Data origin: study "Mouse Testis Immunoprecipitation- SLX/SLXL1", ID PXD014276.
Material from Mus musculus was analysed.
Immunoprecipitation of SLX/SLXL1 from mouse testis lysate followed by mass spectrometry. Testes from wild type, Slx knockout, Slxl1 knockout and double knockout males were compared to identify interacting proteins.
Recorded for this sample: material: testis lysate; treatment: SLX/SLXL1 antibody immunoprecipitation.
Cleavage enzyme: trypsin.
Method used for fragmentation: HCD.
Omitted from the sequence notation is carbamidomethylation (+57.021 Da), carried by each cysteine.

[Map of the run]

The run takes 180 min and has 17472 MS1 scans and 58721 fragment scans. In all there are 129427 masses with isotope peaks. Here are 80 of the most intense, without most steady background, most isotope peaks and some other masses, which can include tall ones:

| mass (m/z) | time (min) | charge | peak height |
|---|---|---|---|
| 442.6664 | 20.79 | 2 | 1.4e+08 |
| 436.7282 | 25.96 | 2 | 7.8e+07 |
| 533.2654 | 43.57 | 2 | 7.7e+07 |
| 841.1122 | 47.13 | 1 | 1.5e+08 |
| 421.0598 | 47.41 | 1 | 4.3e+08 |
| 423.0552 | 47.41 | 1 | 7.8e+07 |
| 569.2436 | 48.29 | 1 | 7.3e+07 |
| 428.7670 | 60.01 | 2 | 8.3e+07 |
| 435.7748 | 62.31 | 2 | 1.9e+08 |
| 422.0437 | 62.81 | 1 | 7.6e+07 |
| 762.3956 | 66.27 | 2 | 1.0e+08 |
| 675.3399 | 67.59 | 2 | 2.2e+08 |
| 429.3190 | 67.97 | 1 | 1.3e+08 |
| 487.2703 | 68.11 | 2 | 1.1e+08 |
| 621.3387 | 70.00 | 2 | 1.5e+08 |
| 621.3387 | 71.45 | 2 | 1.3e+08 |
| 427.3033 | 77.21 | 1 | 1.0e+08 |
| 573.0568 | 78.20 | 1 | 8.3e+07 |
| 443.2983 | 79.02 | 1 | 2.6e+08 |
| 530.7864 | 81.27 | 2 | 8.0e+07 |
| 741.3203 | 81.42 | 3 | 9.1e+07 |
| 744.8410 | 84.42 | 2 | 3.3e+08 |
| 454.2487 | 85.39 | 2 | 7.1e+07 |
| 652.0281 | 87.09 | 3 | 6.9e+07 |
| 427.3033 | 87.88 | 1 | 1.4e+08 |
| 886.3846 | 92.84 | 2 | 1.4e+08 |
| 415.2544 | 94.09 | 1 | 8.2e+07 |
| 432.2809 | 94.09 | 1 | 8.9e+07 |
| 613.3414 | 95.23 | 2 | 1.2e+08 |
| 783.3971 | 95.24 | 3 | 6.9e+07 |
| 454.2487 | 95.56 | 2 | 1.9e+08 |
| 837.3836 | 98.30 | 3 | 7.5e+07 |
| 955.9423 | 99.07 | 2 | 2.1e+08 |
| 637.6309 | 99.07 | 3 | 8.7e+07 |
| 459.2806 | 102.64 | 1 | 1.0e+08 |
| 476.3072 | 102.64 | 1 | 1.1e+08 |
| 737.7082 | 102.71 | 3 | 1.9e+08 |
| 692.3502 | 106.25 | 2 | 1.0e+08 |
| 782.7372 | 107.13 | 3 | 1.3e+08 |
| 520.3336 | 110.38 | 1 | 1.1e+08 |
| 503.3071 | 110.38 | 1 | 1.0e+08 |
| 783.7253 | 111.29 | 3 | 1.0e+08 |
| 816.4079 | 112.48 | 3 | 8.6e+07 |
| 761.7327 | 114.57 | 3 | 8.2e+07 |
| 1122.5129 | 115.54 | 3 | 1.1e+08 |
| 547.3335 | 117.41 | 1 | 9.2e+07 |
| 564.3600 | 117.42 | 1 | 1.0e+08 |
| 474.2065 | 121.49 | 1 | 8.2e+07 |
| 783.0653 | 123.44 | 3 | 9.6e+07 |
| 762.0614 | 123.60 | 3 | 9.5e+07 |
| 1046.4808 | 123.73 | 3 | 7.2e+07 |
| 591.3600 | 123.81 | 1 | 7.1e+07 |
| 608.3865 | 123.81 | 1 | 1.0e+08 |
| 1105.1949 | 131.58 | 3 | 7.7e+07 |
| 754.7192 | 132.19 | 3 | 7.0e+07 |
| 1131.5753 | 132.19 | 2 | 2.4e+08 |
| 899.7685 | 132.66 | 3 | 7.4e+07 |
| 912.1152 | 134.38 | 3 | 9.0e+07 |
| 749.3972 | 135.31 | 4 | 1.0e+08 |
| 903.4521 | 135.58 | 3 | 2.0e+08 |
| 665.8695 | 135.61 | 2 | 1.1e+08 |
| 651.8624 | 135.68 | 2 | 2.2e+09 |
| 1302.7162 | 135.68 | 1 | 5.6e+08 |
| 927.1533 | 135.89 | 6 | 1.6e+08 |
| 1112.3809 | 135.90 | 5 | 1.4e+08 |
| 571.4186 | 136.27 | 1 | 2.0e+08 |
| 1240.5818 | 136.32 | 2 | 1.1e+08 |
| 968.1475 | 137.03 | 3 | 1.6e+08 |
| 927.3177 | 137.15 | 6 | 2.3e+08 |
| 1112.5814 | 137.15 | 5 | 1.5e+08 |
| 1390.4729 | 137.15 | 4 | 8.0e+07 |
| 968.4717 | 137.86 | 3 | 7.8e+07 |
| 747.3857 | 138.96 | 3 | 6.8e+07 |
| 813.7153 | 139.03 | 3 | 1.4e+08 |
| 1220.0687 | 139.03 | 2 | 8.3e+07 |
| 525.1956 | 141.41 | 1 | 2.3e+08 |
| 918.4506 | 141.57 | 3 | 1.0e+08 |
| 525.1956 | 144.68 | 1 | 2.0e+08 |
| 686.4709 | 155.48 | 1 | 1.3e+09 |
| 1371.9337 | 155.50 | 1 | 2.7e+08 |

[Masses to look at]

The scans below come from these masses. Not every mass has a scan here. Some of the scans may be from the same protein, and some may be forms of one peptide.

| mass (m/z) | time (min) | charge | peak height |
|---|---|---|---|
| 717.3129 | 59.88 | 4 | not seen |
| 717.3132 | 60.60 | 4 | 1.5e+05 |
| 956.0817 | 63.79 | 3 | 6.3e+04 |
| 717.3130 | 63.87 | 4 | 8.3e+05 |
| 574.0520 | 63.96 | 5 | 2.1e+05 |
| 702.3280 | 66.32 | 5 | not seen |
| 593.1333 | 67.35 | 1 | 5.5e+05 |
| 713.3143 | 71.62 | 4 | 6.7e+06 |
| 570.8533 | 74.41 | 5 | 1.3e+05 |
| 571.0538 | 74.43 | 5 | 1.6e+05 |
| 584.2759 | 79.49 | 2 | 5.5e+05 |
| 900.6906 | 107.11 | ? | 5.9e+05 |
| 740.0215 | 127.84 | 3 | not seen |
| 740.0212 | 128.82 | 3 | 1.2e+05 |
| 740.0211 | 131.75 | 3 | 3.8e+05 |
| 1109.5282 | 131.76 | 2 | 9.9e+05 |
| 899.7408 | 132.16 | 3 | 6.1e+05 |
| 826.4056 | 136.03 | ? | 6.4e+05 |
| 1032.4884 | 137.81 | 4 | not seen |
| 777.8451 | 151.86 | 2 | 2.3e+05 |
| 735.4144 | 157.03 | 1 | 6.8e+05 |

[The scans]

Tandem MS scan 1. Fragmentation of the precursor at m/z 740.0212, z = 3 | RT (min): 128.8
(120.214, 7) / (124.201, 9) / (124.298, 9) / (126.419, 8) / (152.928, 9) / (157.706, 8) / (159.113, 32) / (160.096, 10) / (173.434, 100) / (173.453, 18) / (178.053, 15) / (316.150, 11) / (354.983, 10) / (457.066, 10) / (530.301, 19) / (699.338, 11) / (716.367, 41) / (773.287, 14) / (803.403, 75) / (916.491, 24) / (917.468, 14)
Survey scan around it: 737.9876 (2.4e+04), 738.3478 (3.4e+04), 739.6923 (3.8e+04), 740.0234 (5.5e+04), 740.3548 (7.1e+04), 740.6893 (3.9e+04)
Leading candidate: SVETPMENWN(deam)LLSGEQQVR (45%) or SVETPMEN(deam)WNLLSGEQQVR (45%)
Peak annotations (best match):
530.301 y(4)
716.367 y(6)
803.403 y(7)
916.491 y(8)
316.150 b(3)
699.338 y(6)-NH3
159.113 a(2)
773.287 internal PMENWN(deam)

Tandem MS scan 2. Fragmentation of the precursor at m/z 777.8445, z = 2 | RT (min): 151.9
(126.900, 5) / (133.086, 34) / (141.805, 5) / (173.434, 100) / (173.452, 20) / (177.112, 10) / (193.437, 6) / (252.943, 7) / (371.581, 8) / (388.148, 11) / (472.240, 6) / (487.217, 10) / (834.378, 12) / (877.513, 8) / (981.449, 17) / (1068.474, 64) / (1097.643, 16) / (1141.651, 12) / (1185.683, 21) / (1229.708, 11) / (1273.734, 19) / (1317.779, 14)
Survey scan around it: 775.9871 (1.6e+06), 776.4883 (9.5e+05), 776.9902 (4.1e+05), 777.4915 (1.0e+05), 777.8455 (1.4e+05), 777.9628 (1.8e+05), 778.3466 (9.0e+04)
Leading candidate: SGENVSFSEEWQR (90%)
Peak annotations:
834.378 y(6)
981.449 y(7)
1068.474 y(8)
388.148 b(4)
487.217 b(5)

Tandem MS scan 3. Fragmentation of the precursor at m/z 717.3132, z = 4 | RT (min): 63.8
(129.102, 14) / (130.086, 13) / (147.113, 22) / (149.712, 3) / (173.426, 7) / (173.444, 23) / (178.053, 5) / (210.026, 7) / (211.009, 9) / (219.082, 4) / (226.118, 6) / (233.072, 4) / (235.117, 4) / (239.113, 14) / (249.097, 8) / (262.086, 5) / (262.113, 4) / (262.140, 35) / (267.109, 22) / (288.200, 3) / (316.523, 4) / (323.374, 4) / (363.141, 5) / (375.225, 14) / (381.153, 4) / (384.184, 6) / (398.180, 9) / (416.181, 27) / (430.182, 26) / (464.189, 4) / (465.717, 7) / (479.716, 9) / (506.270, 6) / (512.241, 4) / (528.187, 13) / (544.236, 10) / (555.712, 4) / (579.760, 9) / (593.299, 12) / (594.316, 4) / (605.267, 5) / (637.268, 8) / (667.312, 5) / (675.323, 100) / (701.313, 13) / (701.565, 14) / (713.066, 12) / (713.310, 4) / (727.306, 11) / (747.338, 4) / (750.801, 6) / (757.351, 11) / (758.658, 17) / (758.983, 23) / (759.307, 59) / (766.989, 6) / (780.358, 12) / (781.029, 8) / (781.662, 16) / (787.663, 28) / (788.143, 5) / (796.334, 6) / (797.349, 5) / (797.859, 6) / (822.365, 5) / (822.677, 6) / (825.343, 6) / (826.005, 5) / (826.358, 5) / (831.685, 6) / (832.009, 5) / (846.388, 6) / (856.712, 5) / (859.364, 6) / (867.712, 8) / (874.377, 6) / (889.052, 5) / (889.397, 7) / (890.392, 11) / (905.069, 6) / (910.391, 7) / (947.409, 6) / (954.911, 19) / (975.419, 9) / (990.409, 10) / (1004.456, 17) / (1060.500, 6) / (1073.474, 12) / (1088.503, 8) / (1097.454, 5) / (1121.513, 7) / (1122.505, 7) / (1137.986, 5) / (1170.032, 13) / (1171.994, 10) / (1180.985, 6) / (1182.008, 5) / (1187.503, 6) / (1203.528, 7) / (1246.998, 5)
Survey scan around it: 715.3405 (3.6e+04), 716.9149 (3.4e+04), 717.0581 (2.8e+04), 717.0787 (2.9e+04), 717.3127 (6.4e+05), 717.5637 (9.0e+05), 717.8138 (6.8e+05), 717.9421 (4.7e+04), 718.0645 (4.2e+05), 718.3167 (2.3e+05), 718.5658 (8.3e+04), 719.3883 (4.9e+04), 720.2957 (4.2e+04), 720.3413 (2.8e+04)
Leading candidate: HENM(ox)PPHVEADEDIRDEQDSMLDK (99%)
Peak annotations:
147.113 y(1)
262.140 y(2)
375.225 y(3)
506.270 y(4)
593.299 y(5)
675.323 y(11)²⁺
890.392 y(15)²⁺
954.911 y(16)²⁺
1004.456 y(17)²⁺
1121.513 y(19)²⁺
1170.032 y(20)²⁺
780.358 y(20)³⁺
910.391 y(23)³⁺
267.109 b(2)
381.153 b(3)
528.187 b(4)
859.364 b(7)
430.182 b(7)²⁺
479.716 b(8)²⁺
544.236 b(9)²⁺
579.760 b(10)²⁺
637.268 b(11)²⁺
759.307 b(13)²⁺
758.658 b(19)³⁺
1180.985 b(20)²⁺
787.663 b(20)³⁺
129.102 y(1)-H2O
130.086 y(1)-NH3
947.409 y(8)-H2O
249.097 b(2)-H2O
363.141 b(3)-H2O
464.189 b(4)-CH4SO
750.801 b(13)-NH3²⁺
1171.994 b(20)-H2O²⁺
239.113 a(2)
701.313 prec-CH4SO⁴⁺
713.066 prec-NH3⁴⁺
219.082 internal SM
262.086 internal NM(ox)
701.565 prec-CH4SO⁴⁺ 13C
713.310 prec-NH3⁴⁺ 13C

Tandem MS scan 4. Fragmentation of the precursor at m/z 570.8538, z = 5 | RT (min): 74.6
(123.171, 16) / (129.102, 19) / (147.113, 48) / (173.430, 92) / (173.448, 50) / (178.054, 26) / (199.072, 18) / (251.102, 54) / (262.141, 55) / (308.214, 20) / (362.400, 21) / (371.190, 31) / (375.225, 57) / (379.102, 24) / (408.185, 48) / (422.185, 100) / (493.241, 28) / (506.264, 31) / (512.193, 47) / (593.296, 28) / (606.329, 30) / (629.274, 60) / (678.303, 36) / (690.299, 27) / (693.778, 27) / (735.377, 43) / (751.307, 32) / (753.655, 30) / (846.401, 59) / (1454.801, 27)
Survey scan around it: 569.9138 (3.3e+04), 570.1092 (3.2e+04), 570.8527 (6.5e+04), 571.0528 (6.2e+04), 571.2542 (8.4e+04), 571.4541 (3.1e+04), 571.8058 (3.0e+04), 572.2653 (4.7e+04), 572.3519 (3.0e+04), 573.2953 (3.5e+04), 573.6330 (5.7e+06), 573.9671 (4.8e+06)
Against scan 3, the neutral mass is about 15.99 Da lighter. Recurring here: that scan's y(1), y(2), y(3), y(4) and y(5). Shifted by that mass, divided by the ion's charge: scan 3's b(4) to 512.193, b(7)²⁺ to 422.185, b(11)²⁺ to 629.274, b(13)²⁺ to 751.307.
Leading candidate: HENMPPHVEADEDIRDEQDSMLDK (90%)
Peak annotations:
147.113 y(1)
262.141 y(2)
375.225 y(3)
506.264 y(4)
593.296 y(5)
512.193 b(4)
422.185 b(7)²⁺
629.274 b(11)²⁺
751.307 b(13)²⁺
129.102 y(1)-H2O

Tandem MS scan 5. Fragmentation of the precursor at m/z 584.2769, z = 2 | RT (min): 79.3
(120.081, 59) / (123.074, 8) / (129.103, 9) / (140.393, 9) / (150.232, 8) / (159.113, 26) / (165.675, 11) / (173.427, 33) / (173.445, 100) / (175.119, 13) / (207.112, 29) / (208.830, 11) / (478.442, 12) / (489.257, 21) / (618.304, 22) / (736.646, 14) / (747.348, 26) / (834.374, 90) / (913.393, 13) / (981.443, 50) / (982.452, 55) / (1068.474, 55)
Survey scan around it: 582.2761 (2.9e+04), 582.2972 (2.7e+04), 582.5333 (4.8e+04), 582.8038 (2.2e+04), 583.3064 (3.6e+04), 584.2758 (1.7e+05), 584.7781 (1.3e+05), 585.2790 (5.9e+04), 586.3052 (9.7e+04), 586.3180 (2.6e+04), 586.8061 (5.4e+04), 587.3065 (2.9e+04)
Relative to scan 2, the neutral mass is about 387.14 Da lighter. Shared peaks include scan 2's y(6), y(7) and y(8).
Leading candidate: VSFSEEWQR (99%)
Peak annotations:
175.119 y(1)
489.257 y(3)
618.304 y(4)
747.348 y(5)
834.374 y(6)
981.443 y(7)
1068.474 y(8)
159.113 a(2)
120.081 imm. F
982.452 y(7) 13C

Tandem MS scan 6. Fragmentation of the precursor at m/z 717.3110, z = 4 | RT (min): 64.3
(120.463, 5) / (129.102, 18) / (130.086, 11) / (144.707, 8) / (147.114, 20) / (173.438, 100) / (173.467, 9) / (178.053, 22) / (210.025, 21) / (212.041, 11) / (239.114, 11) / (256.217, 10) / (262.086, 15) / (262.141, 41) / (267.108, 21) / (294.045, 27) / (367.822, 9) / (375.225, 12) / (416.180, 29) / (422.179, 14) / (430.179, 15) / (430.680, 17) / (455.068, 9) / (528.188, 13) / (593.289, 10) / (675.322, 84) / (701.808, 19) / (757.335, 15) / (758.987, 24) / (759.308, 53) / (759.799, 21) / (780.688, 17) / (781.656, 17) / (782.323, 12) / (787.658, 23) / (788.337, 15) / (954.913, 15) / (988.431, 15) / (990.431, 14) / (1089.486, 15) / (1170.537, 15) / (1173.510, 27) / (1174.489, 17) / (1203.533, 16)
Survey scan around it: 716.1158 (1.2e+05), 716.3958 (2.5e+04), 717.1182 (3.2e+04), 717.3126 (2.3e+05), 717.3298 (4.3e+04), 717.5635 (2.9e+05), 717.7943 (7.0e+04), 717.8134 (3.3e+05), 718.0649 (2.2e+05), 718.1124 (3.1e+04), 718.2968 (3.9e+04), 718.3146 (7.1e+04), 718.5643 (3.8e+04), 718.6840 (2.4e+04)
Same precursor as scan 3. Recurring here: that scan's b(7)²⁺, b(13)²⁺, b(20)³⁺, y(1), y(2), y(3), y(11)²⁺ and y(16)²⁺.
Leading candidate: HENM(ox)PPHVEADEDIRDEQDSMLDK (90%)
Peak annotations:
147.114 y(1)
262.141 y(2)
375.225 y(3)
675.322 y(11)²⁺
954.913 y(16)²⁺
267.108 b(2)
528.188 b(4)
430.179 b(7)²⁺
759.308 b(13)²⁺
787.658 b(20)³⁺
129.102 y(1)-H2O
130.086 y(1)-NH3
239.114 a(2)

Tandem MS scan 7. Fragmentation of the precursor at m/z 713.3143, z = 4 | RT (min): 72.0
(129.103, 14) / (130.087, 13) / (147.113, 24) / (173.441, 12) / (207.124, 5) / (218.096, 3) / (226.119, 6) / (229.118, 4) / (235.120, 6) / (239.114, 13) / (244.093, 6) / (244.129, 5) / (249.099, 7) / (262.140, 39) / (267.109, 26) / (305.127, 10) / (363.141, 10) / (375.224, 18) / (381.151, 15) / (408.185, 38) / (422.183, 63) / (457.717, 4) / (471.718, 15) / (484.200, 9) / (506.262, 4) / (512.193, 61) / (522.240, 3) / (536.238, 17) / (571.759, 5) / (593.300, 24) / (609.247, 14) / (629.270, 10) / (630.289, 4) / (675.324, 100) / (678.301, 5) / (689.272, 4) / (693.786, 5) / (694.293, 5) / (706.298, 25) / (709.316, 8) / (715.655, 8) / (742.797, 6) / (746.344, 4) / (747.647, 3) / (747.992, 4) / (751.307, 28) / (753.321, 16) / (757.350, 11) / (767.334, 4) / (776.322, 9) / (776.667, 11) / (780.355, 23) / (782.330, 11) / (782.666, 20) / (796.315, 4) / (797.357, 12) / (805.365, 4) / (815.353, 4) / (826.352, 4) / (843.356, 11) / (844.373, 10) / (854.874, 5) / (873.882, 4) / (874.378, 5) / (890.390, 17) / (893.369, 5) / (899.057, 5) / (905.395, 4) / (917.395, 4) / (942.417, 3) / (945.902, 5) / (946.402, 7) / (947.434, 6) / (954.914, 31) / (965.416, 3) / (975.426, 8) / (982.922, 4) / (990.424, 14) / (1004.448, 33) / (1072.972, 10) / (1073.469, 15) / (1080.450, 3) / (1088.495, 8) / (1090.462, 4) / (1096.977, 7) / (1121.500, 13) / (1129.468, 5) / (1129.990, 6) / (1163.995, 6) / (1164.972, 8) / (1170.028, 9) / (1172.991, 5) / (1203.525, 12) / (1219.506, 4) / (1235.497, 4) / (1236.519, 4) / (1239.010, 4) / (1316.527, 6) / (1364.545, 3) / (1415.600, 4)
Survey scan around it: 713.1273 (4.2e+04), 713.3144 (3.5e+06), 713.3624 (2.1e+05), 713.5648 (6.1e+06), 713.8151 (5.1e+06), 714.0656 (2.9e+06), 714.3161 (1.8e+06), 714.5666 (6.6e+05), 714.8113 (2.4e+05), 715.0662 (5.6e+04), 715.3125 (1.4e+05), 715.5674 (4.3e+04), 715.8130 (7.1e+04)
Same neutral mass as scan 4, in a different charge state, but 3 min earlier. The peaks in common include that scan's b(7)²⁺, b(11)²⁺, b(13)²⁺, y(1), y(2), y(3), y(4) and y(5).
Leading candidate: HENMPPHVEADEDIRDEQDSMLDK (99%)
Peak annotations:
147.113 y(1)
262.140 y(2)
375.224 y(3)
506.262 y(4)
593.300 y(5)
965.416 y(8)
1080.450 y(9)
675.324 y(11)²⁺
797.357 y(13)²⁺
854.874 y(14)²⁺
890.390 y(15)²⁺
954.914 y(16)²⁺
1004.448 y(17)²⁺
1072.972 y(18)²⁺
715.655 y(18)³⁺
1121.500 y(19)²⁺
1170.028 y(20)²⁺
780.355 y(20)³⁺
267.109 b(2)
381.151 b(3)
512.193 b(4)
609.247 b(5)
305.127 b(5)²⁺
706.298 b(6)
843.356 b(7)
422.183 b(7)²⁺
942.417 b(8)
471.718 b(8)²⁺
536.238 b(9)²⁺
571.759 b(10)²⁺
629.270 b(11)²⁺
693.786 b(12)²⁺
751.307 b(13)²⁺
1129.468 b(19)²⁺
753.321 b(19)³⁺
1172.991 b(20)²⁺
782.330 b(20)³⁺
129.103 y(1)-H2O
130.087 y(1)-NH3
244.129 y(2)-H2O
945.902 y(16)-H2O²⁺
946.402 y(16)-NH3²⁺
249.099 b(2)-H2O
363.141 b(3)-H2O
689.272 b(6)-NH3
742.797 b(13)-NH3²⁺
1163.995 b(20)-H2O²⁺
239.114 a(2)
484.200 a(4)
678.301 a(6)
207.124 internal PH-CO
229.118 internal VE
235.120 internal PH
244.093 internal EN
694.293 b(12)²⁺ 13C
782.666 b(20)³⁺ 13C
1073.469 y(18)²⁺ 13C

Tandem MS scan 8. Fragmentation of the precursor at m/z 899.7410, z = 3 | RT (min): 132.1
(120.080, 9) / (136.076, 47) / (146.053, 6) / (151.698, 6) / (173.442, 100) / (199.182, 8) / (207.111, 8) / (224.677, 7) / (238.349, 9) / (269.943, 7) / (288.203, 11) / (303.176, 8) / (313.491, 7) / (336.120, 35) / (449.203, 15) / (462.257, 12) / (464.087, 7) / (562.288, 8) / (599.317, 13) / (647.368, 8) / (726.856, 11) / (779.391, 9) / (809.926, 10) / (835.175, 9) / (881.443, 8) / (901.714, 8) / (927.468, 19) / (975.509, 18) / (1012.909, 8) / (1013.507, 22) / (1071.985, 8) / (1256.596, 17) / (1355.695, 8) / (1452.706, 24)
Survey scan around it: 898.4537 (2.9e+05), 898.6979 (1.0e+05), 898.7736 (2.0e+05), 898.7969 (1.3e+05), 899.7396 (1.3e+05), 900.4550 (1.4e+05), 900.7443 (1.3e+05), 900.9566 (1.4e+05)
Leading candidate: DGYLLLLDYDSDEEEEQAHSEVK (90%)
Peak annotations:
462.257 y(4)
599.317 y(5)
336.120 b(3)
449.203 b(4)
562.288 b(5)
136.076 imm. Y

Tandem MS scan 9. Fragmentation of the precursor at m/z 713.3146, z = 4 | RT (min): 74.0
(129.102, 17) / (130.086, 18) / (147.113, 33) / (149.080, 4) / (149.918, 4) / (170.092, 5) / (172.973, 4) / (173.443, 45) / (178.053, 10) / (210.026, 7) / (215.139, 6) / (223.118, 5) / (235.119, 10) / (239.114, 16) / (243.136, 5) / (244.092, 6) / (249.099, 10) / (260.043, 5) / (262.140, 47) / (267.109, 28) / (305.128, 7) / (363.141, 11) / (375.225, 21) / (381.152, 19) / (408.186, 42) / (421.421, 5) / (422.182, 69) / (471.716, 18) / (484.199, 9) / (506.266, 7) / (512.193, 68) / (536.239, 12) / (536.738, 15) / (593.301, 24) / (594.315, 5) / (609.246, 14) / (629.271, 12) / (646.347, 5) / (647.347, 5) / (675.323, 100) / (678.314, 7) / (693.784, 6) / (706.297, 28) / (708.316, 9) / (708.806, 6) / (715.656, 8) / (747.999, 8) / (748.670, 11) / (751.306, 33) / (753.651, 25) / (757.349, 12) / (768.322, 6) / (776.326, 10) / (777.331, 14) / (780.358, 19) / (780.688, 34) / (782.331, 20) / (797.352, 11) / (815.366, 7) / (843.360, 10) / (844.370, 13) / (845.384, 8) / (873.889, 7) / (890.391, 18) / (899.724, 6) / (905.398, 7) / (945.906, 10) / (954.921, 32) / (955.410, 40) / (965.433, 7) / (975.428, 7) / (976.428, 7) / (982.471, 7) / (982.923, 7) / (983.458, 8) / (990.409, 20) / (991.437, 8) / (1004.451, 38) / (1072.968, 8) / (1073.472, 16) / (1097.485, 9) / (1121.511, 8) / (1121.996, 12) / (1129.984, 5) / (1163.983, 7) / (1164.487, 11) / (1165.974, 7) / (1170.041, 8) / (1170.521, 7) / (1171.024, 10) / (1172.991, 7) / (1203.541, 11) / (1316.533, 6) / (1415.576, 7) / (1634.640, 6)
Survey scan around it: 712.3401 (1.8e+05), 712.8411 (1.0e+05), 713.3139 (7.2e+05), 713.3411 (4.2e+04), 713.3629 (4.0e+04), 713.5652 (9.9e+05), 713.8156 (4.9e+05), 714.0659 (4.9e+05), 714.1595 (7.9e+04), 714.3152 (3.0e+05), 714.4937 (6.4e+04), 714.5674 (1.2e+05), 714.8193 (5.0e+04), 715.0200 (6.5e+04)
The same precursor as scan 7, but 2 min later. The peaks in common include scan 7's y(15)²⁺, y(16)²⁺, y(17)²⁺, y(18)²⁺, y(18)³⁺, y(19)²⁺, y(20)²⁺ and y(20)³⁺.
Leading candidate: HENMPPHVEADEDIRDEQDSMLDK (99%)
Peak annotations:
147.113 y(1)
262.140 y(2)
375.225 y(3)
506.266 y(4)
593.301 y(5)
708.316 y(6)
965.433 y(8)
675.323 y(11)²⁺
797.352 y(13)²⁺
890.391 y(15)²⁺
954.921 y(16)²⁺
1004.451 y(17)²⁺
1072.968 y(18)²⁺
715.656 y(18)³⁺
1121.511 y(19)²⁺
747.999 y(19)³⁺
1170.041 y(20)²⁺
780.358 y(20)³⁺
267.109 b(2)
381.152 b(3)
512.193 b(4)
609.246 b(5)
305.128 b(5)²⁺
706.297 b(6)
843.360 b(7)
422.182 b(7)²⁺
471.716 b(8)²⁺
536.239 b(9)²⁺
629.271 b(11)²⁺
693.784 b(12)²⁺
751.306 b(13)²⁺
1172.991 b(20)²⁺
782.331 b(20)³⁺
129.102 y(1)-H2O
130.086 y(1)-NH3
945.906 y(16)-H2O²⁺
249.099 b(2)-H2O
363.141 b(3)-H2O
1163.983 b(20)-H2O²⁺
1164.487 b(20)-NH3²⁺
239.114 a(2)
484.199 a(4)
815.366 a(7)
708.806 prec-H2O⁴⁺
235.119 internal PH
244.092 internal EN
536.738 b(9)²⁺ 13C
780.688 y(20)³⁺ 13C
1073.472 y(18)²⁺ 13C

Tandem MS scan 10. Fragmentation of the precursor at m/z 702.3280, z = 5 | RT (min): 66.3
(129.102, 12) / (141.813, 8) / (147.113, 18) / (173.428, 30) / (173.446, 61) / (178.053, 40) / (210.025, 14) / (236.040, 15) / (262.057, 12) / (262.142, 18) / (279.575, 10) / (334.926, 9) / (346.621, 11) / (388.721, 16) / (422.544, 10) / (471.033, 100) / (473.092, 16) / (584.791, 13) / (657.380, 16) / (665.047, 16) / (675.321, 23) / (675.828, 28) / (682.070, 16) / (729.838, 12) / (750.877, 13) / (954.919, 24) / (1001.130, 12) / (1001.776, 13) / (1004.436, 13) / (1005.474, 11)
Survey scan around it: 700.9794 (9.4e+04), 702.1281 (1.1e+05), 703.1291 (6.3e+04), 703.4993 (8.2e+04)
Leading candidate: RPAFGKHENMPPHVEADEDIRDEQDSMLDK with an M+1 precursor (90%)
Peak annotations:
147.113 y(1)
262.142 y(2)
675.321 y(11)²⁺
954.919 y(16)²⁺
1004.436 y(17)²⁺
657.380 b(6)
584.791 b(10)²⁺
422.544 b(11)³⁺
1001.130 b(26)³⁺
129.102 y(1)-H2O
388.721 b(7)-H2O²⁺
675.828 y(11)²⁺ 13C

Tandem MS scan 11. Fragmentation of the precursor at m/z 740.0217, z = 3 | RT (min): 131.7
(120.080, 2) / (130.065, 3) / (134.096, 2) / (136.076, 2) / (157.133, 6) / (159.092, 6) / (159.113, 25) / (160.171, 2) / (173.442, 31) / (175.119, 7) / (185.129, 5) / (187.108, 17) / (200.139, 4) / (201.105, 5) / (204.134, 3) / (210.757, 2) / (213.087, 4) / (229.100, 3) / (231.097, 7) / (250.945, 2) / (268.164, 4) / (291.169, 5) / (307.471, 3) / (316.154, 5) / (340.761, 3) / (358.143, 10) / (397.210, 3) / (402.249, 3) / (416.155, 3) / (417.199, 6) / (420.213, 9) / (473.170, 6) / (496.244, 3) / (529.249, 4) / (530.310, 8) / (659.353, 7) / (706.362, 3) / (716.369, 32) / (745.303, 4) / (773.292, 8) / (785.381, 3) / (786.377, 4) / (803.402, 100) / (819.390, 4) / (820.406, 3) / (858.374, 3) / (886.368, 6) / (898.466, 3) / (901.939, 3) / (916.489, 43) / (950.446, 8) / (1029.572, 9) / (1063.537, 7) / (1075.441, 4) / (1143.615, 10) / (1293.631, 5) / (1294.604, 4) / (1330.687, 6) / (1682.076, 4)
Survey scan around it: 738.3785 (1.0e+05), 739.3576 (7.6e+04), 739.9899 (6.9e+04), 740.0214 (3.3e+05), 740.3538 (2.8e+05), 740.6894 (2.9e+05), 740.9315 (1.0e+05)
Leading candidate: SVETPMEN(deam)WNLLSGEQQVR (90%)
Peak annotations:
175.119 y(1)
402.249 y(3)
530.310 y(4)
659.353 y(5)
716.369 y(6)
803.402 y(7)
916.489 y(8)
1029.572 y(9)
1143.615 y(10)
187.108 b(2)
316.154 b(3)
417.199 b(4)
1075.441 b(9)
785.381 y(7)-H2O
786.377 y(7)-NH3
898.466 y(8)-H2O
496.244 b(5)-H2O
159.113 a(2)
201.105 internal PM-CO
213.087 internal ET-H2O
229.100 internal PM
231.097 internal ET
358.143 internal PME
416.155 internal N(deam)WN
473.170 internal PMEN(deam)
773.292 internal PMEN(deam)WN
159.092 imm. W

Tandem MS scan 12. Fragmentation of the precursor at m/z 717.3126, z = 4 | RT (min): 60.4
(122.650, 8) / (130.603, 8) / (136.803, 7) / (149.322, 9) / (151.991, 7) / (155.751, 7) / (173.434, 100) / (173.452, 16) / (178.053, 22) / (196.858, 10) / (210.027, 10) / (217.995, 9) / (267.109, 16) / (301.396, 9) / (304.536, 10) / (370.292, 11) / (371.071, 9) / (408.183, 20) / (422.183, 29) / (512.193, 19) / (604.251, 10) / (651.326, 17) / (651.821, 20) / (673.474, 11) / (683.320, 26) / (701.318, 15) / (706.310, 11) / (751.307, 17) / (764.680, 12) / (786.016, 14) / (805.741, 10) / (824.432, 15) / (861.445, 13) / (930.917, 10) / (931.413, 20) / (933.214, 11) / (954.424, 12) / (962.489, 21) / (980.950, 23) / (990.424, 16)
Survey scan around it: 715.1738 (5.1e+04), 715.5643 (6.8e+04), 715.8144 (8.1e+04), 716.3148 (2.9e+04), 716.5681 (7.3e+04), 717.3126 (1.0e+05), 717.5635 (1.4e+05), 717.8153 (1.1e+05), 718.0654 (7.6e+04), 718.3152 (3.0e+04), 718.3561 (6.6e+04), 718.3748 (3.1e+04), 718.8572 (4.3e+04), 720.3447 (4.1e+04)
Compared with scan 4, the neutral mass is about 15.99 Da heavier. The peaks in common include that scan's b(4), b(7)²⁺ and b(13)²⁺.
Leading candidate: HENMPPHVEADEDIRDEQDSM(ox)LDK (60%)
Peak annotations:
683.320 y(11)²⁺
267.109 b(2)
512.193 b(4)
422.183 b(7)²⁺
751.307 b(13)²⁺
651.326 y(11)-CH4SO²⁺
701.318 prec-CH4SO⁴⁺

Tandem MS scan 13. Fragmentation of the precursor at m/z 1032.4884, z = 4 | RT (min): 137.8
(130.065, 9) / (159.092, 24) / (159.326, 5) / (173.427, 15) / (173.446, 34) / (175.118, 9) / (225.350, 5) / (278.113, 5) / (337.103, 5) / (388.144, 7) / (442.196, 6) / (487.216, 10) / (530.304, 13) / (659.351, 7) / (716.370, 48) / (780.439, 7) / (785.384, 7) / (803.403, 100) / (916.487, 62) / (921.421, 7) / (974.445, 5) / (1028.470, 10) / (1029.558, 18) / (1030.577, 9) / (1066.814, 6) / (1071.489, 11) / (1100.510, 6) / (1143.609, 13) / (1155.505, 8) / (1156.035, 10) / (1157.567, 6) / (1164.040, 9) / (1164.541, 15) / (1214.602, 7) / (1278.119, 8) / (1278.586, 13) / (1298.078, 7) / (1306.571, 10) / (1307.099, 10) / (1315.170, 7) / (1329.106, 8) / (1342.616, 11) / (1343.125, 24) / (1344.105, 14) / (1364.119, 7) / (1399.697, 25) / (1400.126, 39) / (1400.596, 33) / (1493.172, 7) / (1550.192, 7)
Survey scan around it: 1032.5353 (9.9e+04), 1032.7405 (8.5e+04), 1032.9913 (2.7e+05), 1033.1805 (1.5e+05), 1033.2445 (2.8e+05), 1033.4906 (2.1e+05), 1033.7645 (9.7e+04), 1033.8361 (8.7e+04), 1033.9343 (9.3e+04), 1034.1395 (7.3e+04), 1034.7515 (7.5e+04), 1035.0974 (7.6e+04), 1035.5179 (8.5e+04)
Relative to scan 11, this peptide measures about 1908.88 Da heavier. The peaks in common include that scan's y(1), y(4), y(5), y(6), y(7), y(8), y(9) and y(10).
Leading candidate: SGENVSFSEEWQRFARSVETPMENWNLLSGEQQVR (90%)
Peak annotations:
175.118 y(1)
530.304 y(4)
659.351 y(5)
716.370 y(6)
803.403 y(7)
916.487 y(8)
1029.558 y(9)
1143.609 y(10)
388.144 b(4)
487.216 b(5)
1164.040 b(20)²⁺
1342.616 b(23)²⁺
785.384 y(7)-H2O
1100.510 y(19)-NH3²⁺
1155.505 b(20)-NH3²⁺
159.092 imm. W
1164.541 b(20)²⁺ 13C
1343.125 b(23)²⁺ 13C

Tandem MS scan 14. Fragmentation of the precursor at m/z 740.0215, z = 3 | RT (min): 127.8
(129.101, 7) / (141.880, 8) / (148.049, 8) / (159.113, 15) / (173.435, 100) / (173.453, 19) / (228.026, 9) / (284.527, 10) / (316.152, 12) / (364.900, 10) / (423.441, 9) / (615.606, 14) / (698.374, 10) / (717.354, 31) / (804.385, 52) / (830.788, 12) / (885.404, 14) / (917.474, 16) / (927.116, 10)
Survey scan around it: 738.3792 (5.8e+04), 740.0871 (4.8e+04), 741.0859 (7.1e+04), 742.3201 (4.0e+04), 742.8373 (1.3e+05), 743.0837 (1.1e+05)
Leading candidate: SVETPMENWNLLSGEQ(deam)QVR (30%) or SVETPMENWNLLSGEQQ(deam)VR (30%)
The peaks do not settle the modification site.
Peak annotations (best match):
717.354 y(6)
804.385 y(7)
917.474 y(8)
316.152 b(3)
159.113 a(2)

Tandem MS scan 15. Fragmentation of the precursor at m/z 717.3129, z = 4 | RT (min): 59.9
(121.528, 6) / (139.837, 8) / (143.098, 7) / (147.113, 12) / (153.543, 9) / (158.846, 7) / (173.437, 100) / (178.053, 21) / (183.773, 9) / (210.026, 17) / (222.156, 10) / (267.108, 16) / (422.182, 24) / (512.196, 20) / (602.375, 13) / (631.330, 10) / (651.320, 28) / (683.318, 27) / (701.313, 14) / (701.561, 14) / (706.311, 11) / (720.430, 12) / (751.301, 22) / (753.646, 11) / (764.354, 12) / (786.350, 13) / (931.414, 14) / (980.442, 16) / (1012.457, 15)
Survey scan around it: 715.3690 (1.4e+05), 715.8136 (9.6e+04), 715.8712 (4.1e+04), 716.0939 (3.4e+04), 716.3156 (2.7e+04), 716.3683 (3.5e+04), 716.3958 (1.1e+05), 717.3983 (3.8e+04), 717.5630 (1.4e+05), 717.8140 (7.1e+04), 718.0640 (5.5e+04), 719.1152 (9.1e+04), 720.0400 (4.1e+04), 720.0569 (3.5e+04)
Relative to scan 4, this peptide measures about 15.99 Da heavier. Recurring here: scan 4's b(4), b(7)²⁺, b(13)²⁺ and y(1).
Leading candidate: HENMPPHVEADEDIRDEQDSM(ox)LDK (90%)
Peak annotations:
147.113 y(1)
683.318 y(11)²⁺
1012.457 y(17)²⁺
267.108 b(2)
512.196 b(4)
706.311 b(6)
422.182 b(7)²⁺
751.301 b(13)²⁺
651.320 y(11)-CH4SO²⁺
980.442 y(17)-CH4SO²⁺
701.313 prec-CH4SO⁴⁺
701.561 prec-CH4SO⁴⁺ 13C

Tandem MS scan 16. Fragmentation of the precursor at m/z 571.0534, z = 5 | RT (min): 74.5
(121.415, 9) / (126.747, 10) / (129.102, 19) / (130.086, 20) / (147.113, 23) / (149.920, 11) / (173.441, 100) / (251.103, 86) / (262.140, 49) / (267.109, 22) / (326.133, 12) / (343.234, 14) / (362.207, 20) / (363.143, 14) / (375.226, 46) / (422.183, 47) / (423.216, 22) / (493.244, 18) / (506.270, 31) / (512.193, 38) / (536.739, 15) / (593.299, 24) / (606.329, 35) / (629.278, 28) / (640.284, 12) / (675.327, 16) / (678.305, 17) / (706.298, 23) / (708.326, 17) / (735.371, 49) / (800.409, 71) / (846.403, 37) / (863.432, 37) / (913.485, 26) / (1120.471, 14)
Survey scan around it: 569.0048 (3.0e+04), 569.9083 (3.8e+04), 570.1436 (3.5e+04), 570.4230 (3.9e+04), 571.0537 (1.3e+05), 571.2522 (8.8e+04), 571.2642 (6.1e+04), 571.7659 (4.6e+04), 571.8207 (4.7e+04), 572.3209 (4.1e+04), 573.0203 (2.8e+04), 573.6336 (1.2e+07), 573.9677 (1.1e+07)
Leading candidate: HENMPPHVEADEDIRDEQDSMLDK with an M+1 precursor (99%)
Peak annotations:
147.113 y(1)
262.140 y(2)
375.226 y(3)
506.270 y(4)
593.299 y(5)
708.326 y(6)
675.327 y(11)²⁺
267.109 b(2)
512.193 b(4)
706.298 b(6)
422.183 b(7)²⁺
629.278 b(11)²⁺
129.102 y(1)-H2O
130.086 y(1)-NH3
363.143 b(3)-H2O
1120.471 b(19)-H2O²⁺
678.305 a(6)

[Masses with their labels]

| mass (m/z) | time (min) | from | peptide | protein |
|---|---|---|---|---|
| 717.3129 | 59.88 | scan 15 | HENMPPHVEADEDIRDEQDSM(ox)LDK | Predicted gene 10058 (Q62478) |
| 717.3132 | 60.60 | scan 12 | HENMPPHVEADEDIRDEQDSM(ox)LDK (uncertain) | Predicted gene 10058 (Q62478), if the peptide is right |
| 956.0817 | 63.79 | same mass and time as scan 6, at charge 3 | HENM(ox)PPHVEADEDIRDEQDSMLDK | Predicted gene 10058 (Q62478) |
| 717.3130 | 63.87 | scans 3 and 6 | HENM(ox)PPHVEADEDIRDEQDSMLDK | Predicted gene 10058 (Q62478) |
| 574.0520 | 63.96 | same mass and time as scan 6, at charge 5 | HENM(ox)PPHVEADEDIRDEQDSMLDK | Predicted gene 10058 (Q62478) |
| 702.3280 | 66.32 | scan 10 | RPAFGKHENMPPHVEADEDIRDEQDSMLDK with an M+1 precursor | Predicted gene 10058 (Q62478) |
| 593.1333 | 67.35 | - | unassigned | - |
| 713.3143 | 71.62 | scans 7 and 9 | HENMPPHVEADEDIRDEQDSMLDK | Predicted gene 10058 (Q62478) |
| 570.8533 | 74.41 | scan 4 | HENMPPHVEADEDIRDEQDSMLDK | Predicted gene 10058 (Q62478) |
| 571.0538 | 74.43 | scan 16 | HENMPPHVEADEDIRDEQDSMLDK with an M+1 precursor | Predicted gene 10058 (Q62478) |
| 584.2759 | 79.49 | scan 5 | VSFSEEWQR | Predicted gene 10058 (Q62478) |
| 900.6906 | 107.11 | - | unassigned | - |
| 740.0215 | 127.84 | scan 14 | SVETPMENWNLLSGEQ(deam)QVR (only a guess) | Predicted gene 10058 (Q62478), if the peptide is right |
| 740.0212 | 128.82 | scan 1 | SVETPMENWN(deam)LLSGEQQVR (uncertain) | Predicted gene 10058 (Q62478) |
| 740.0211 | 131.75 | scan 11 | SVETPMEN(deam)WNLLSGEQQVR | Predicted gene 10058 (Q62478) |
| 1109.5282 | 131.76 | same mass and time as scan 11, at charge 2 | SVETPMEN(deam)WNLLSGEQQVR | Predicted gene 10058 (Q62478) |
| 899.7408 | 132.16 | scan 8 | DGYLLLLDYDSDEEEEQAHSEVK | Predicted gene 10058 (Q62478) |
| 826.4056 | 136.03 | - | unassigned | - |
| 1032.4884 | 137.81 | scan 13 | SGENVSFSEEWQRFARSVETPMENWNLLSGEQQVR | Predicted gene 10058 (Q62478) |
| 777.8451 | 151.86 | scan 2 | SGENVSFSEEWQR | Predicted gene 10058 (Q62478) |
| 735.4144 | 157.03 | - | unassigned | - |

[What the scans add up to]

- Scans 1, 2, 3, 4, 5, 6, 7, 8, 9, 10, 11, 13, 15 and 16: 7 peptides of Predicted gene 10058 (Gm14632, Q62478). These scans cover residues 12-99 of its 212 residues. Scans 12 and 14 may belong here too.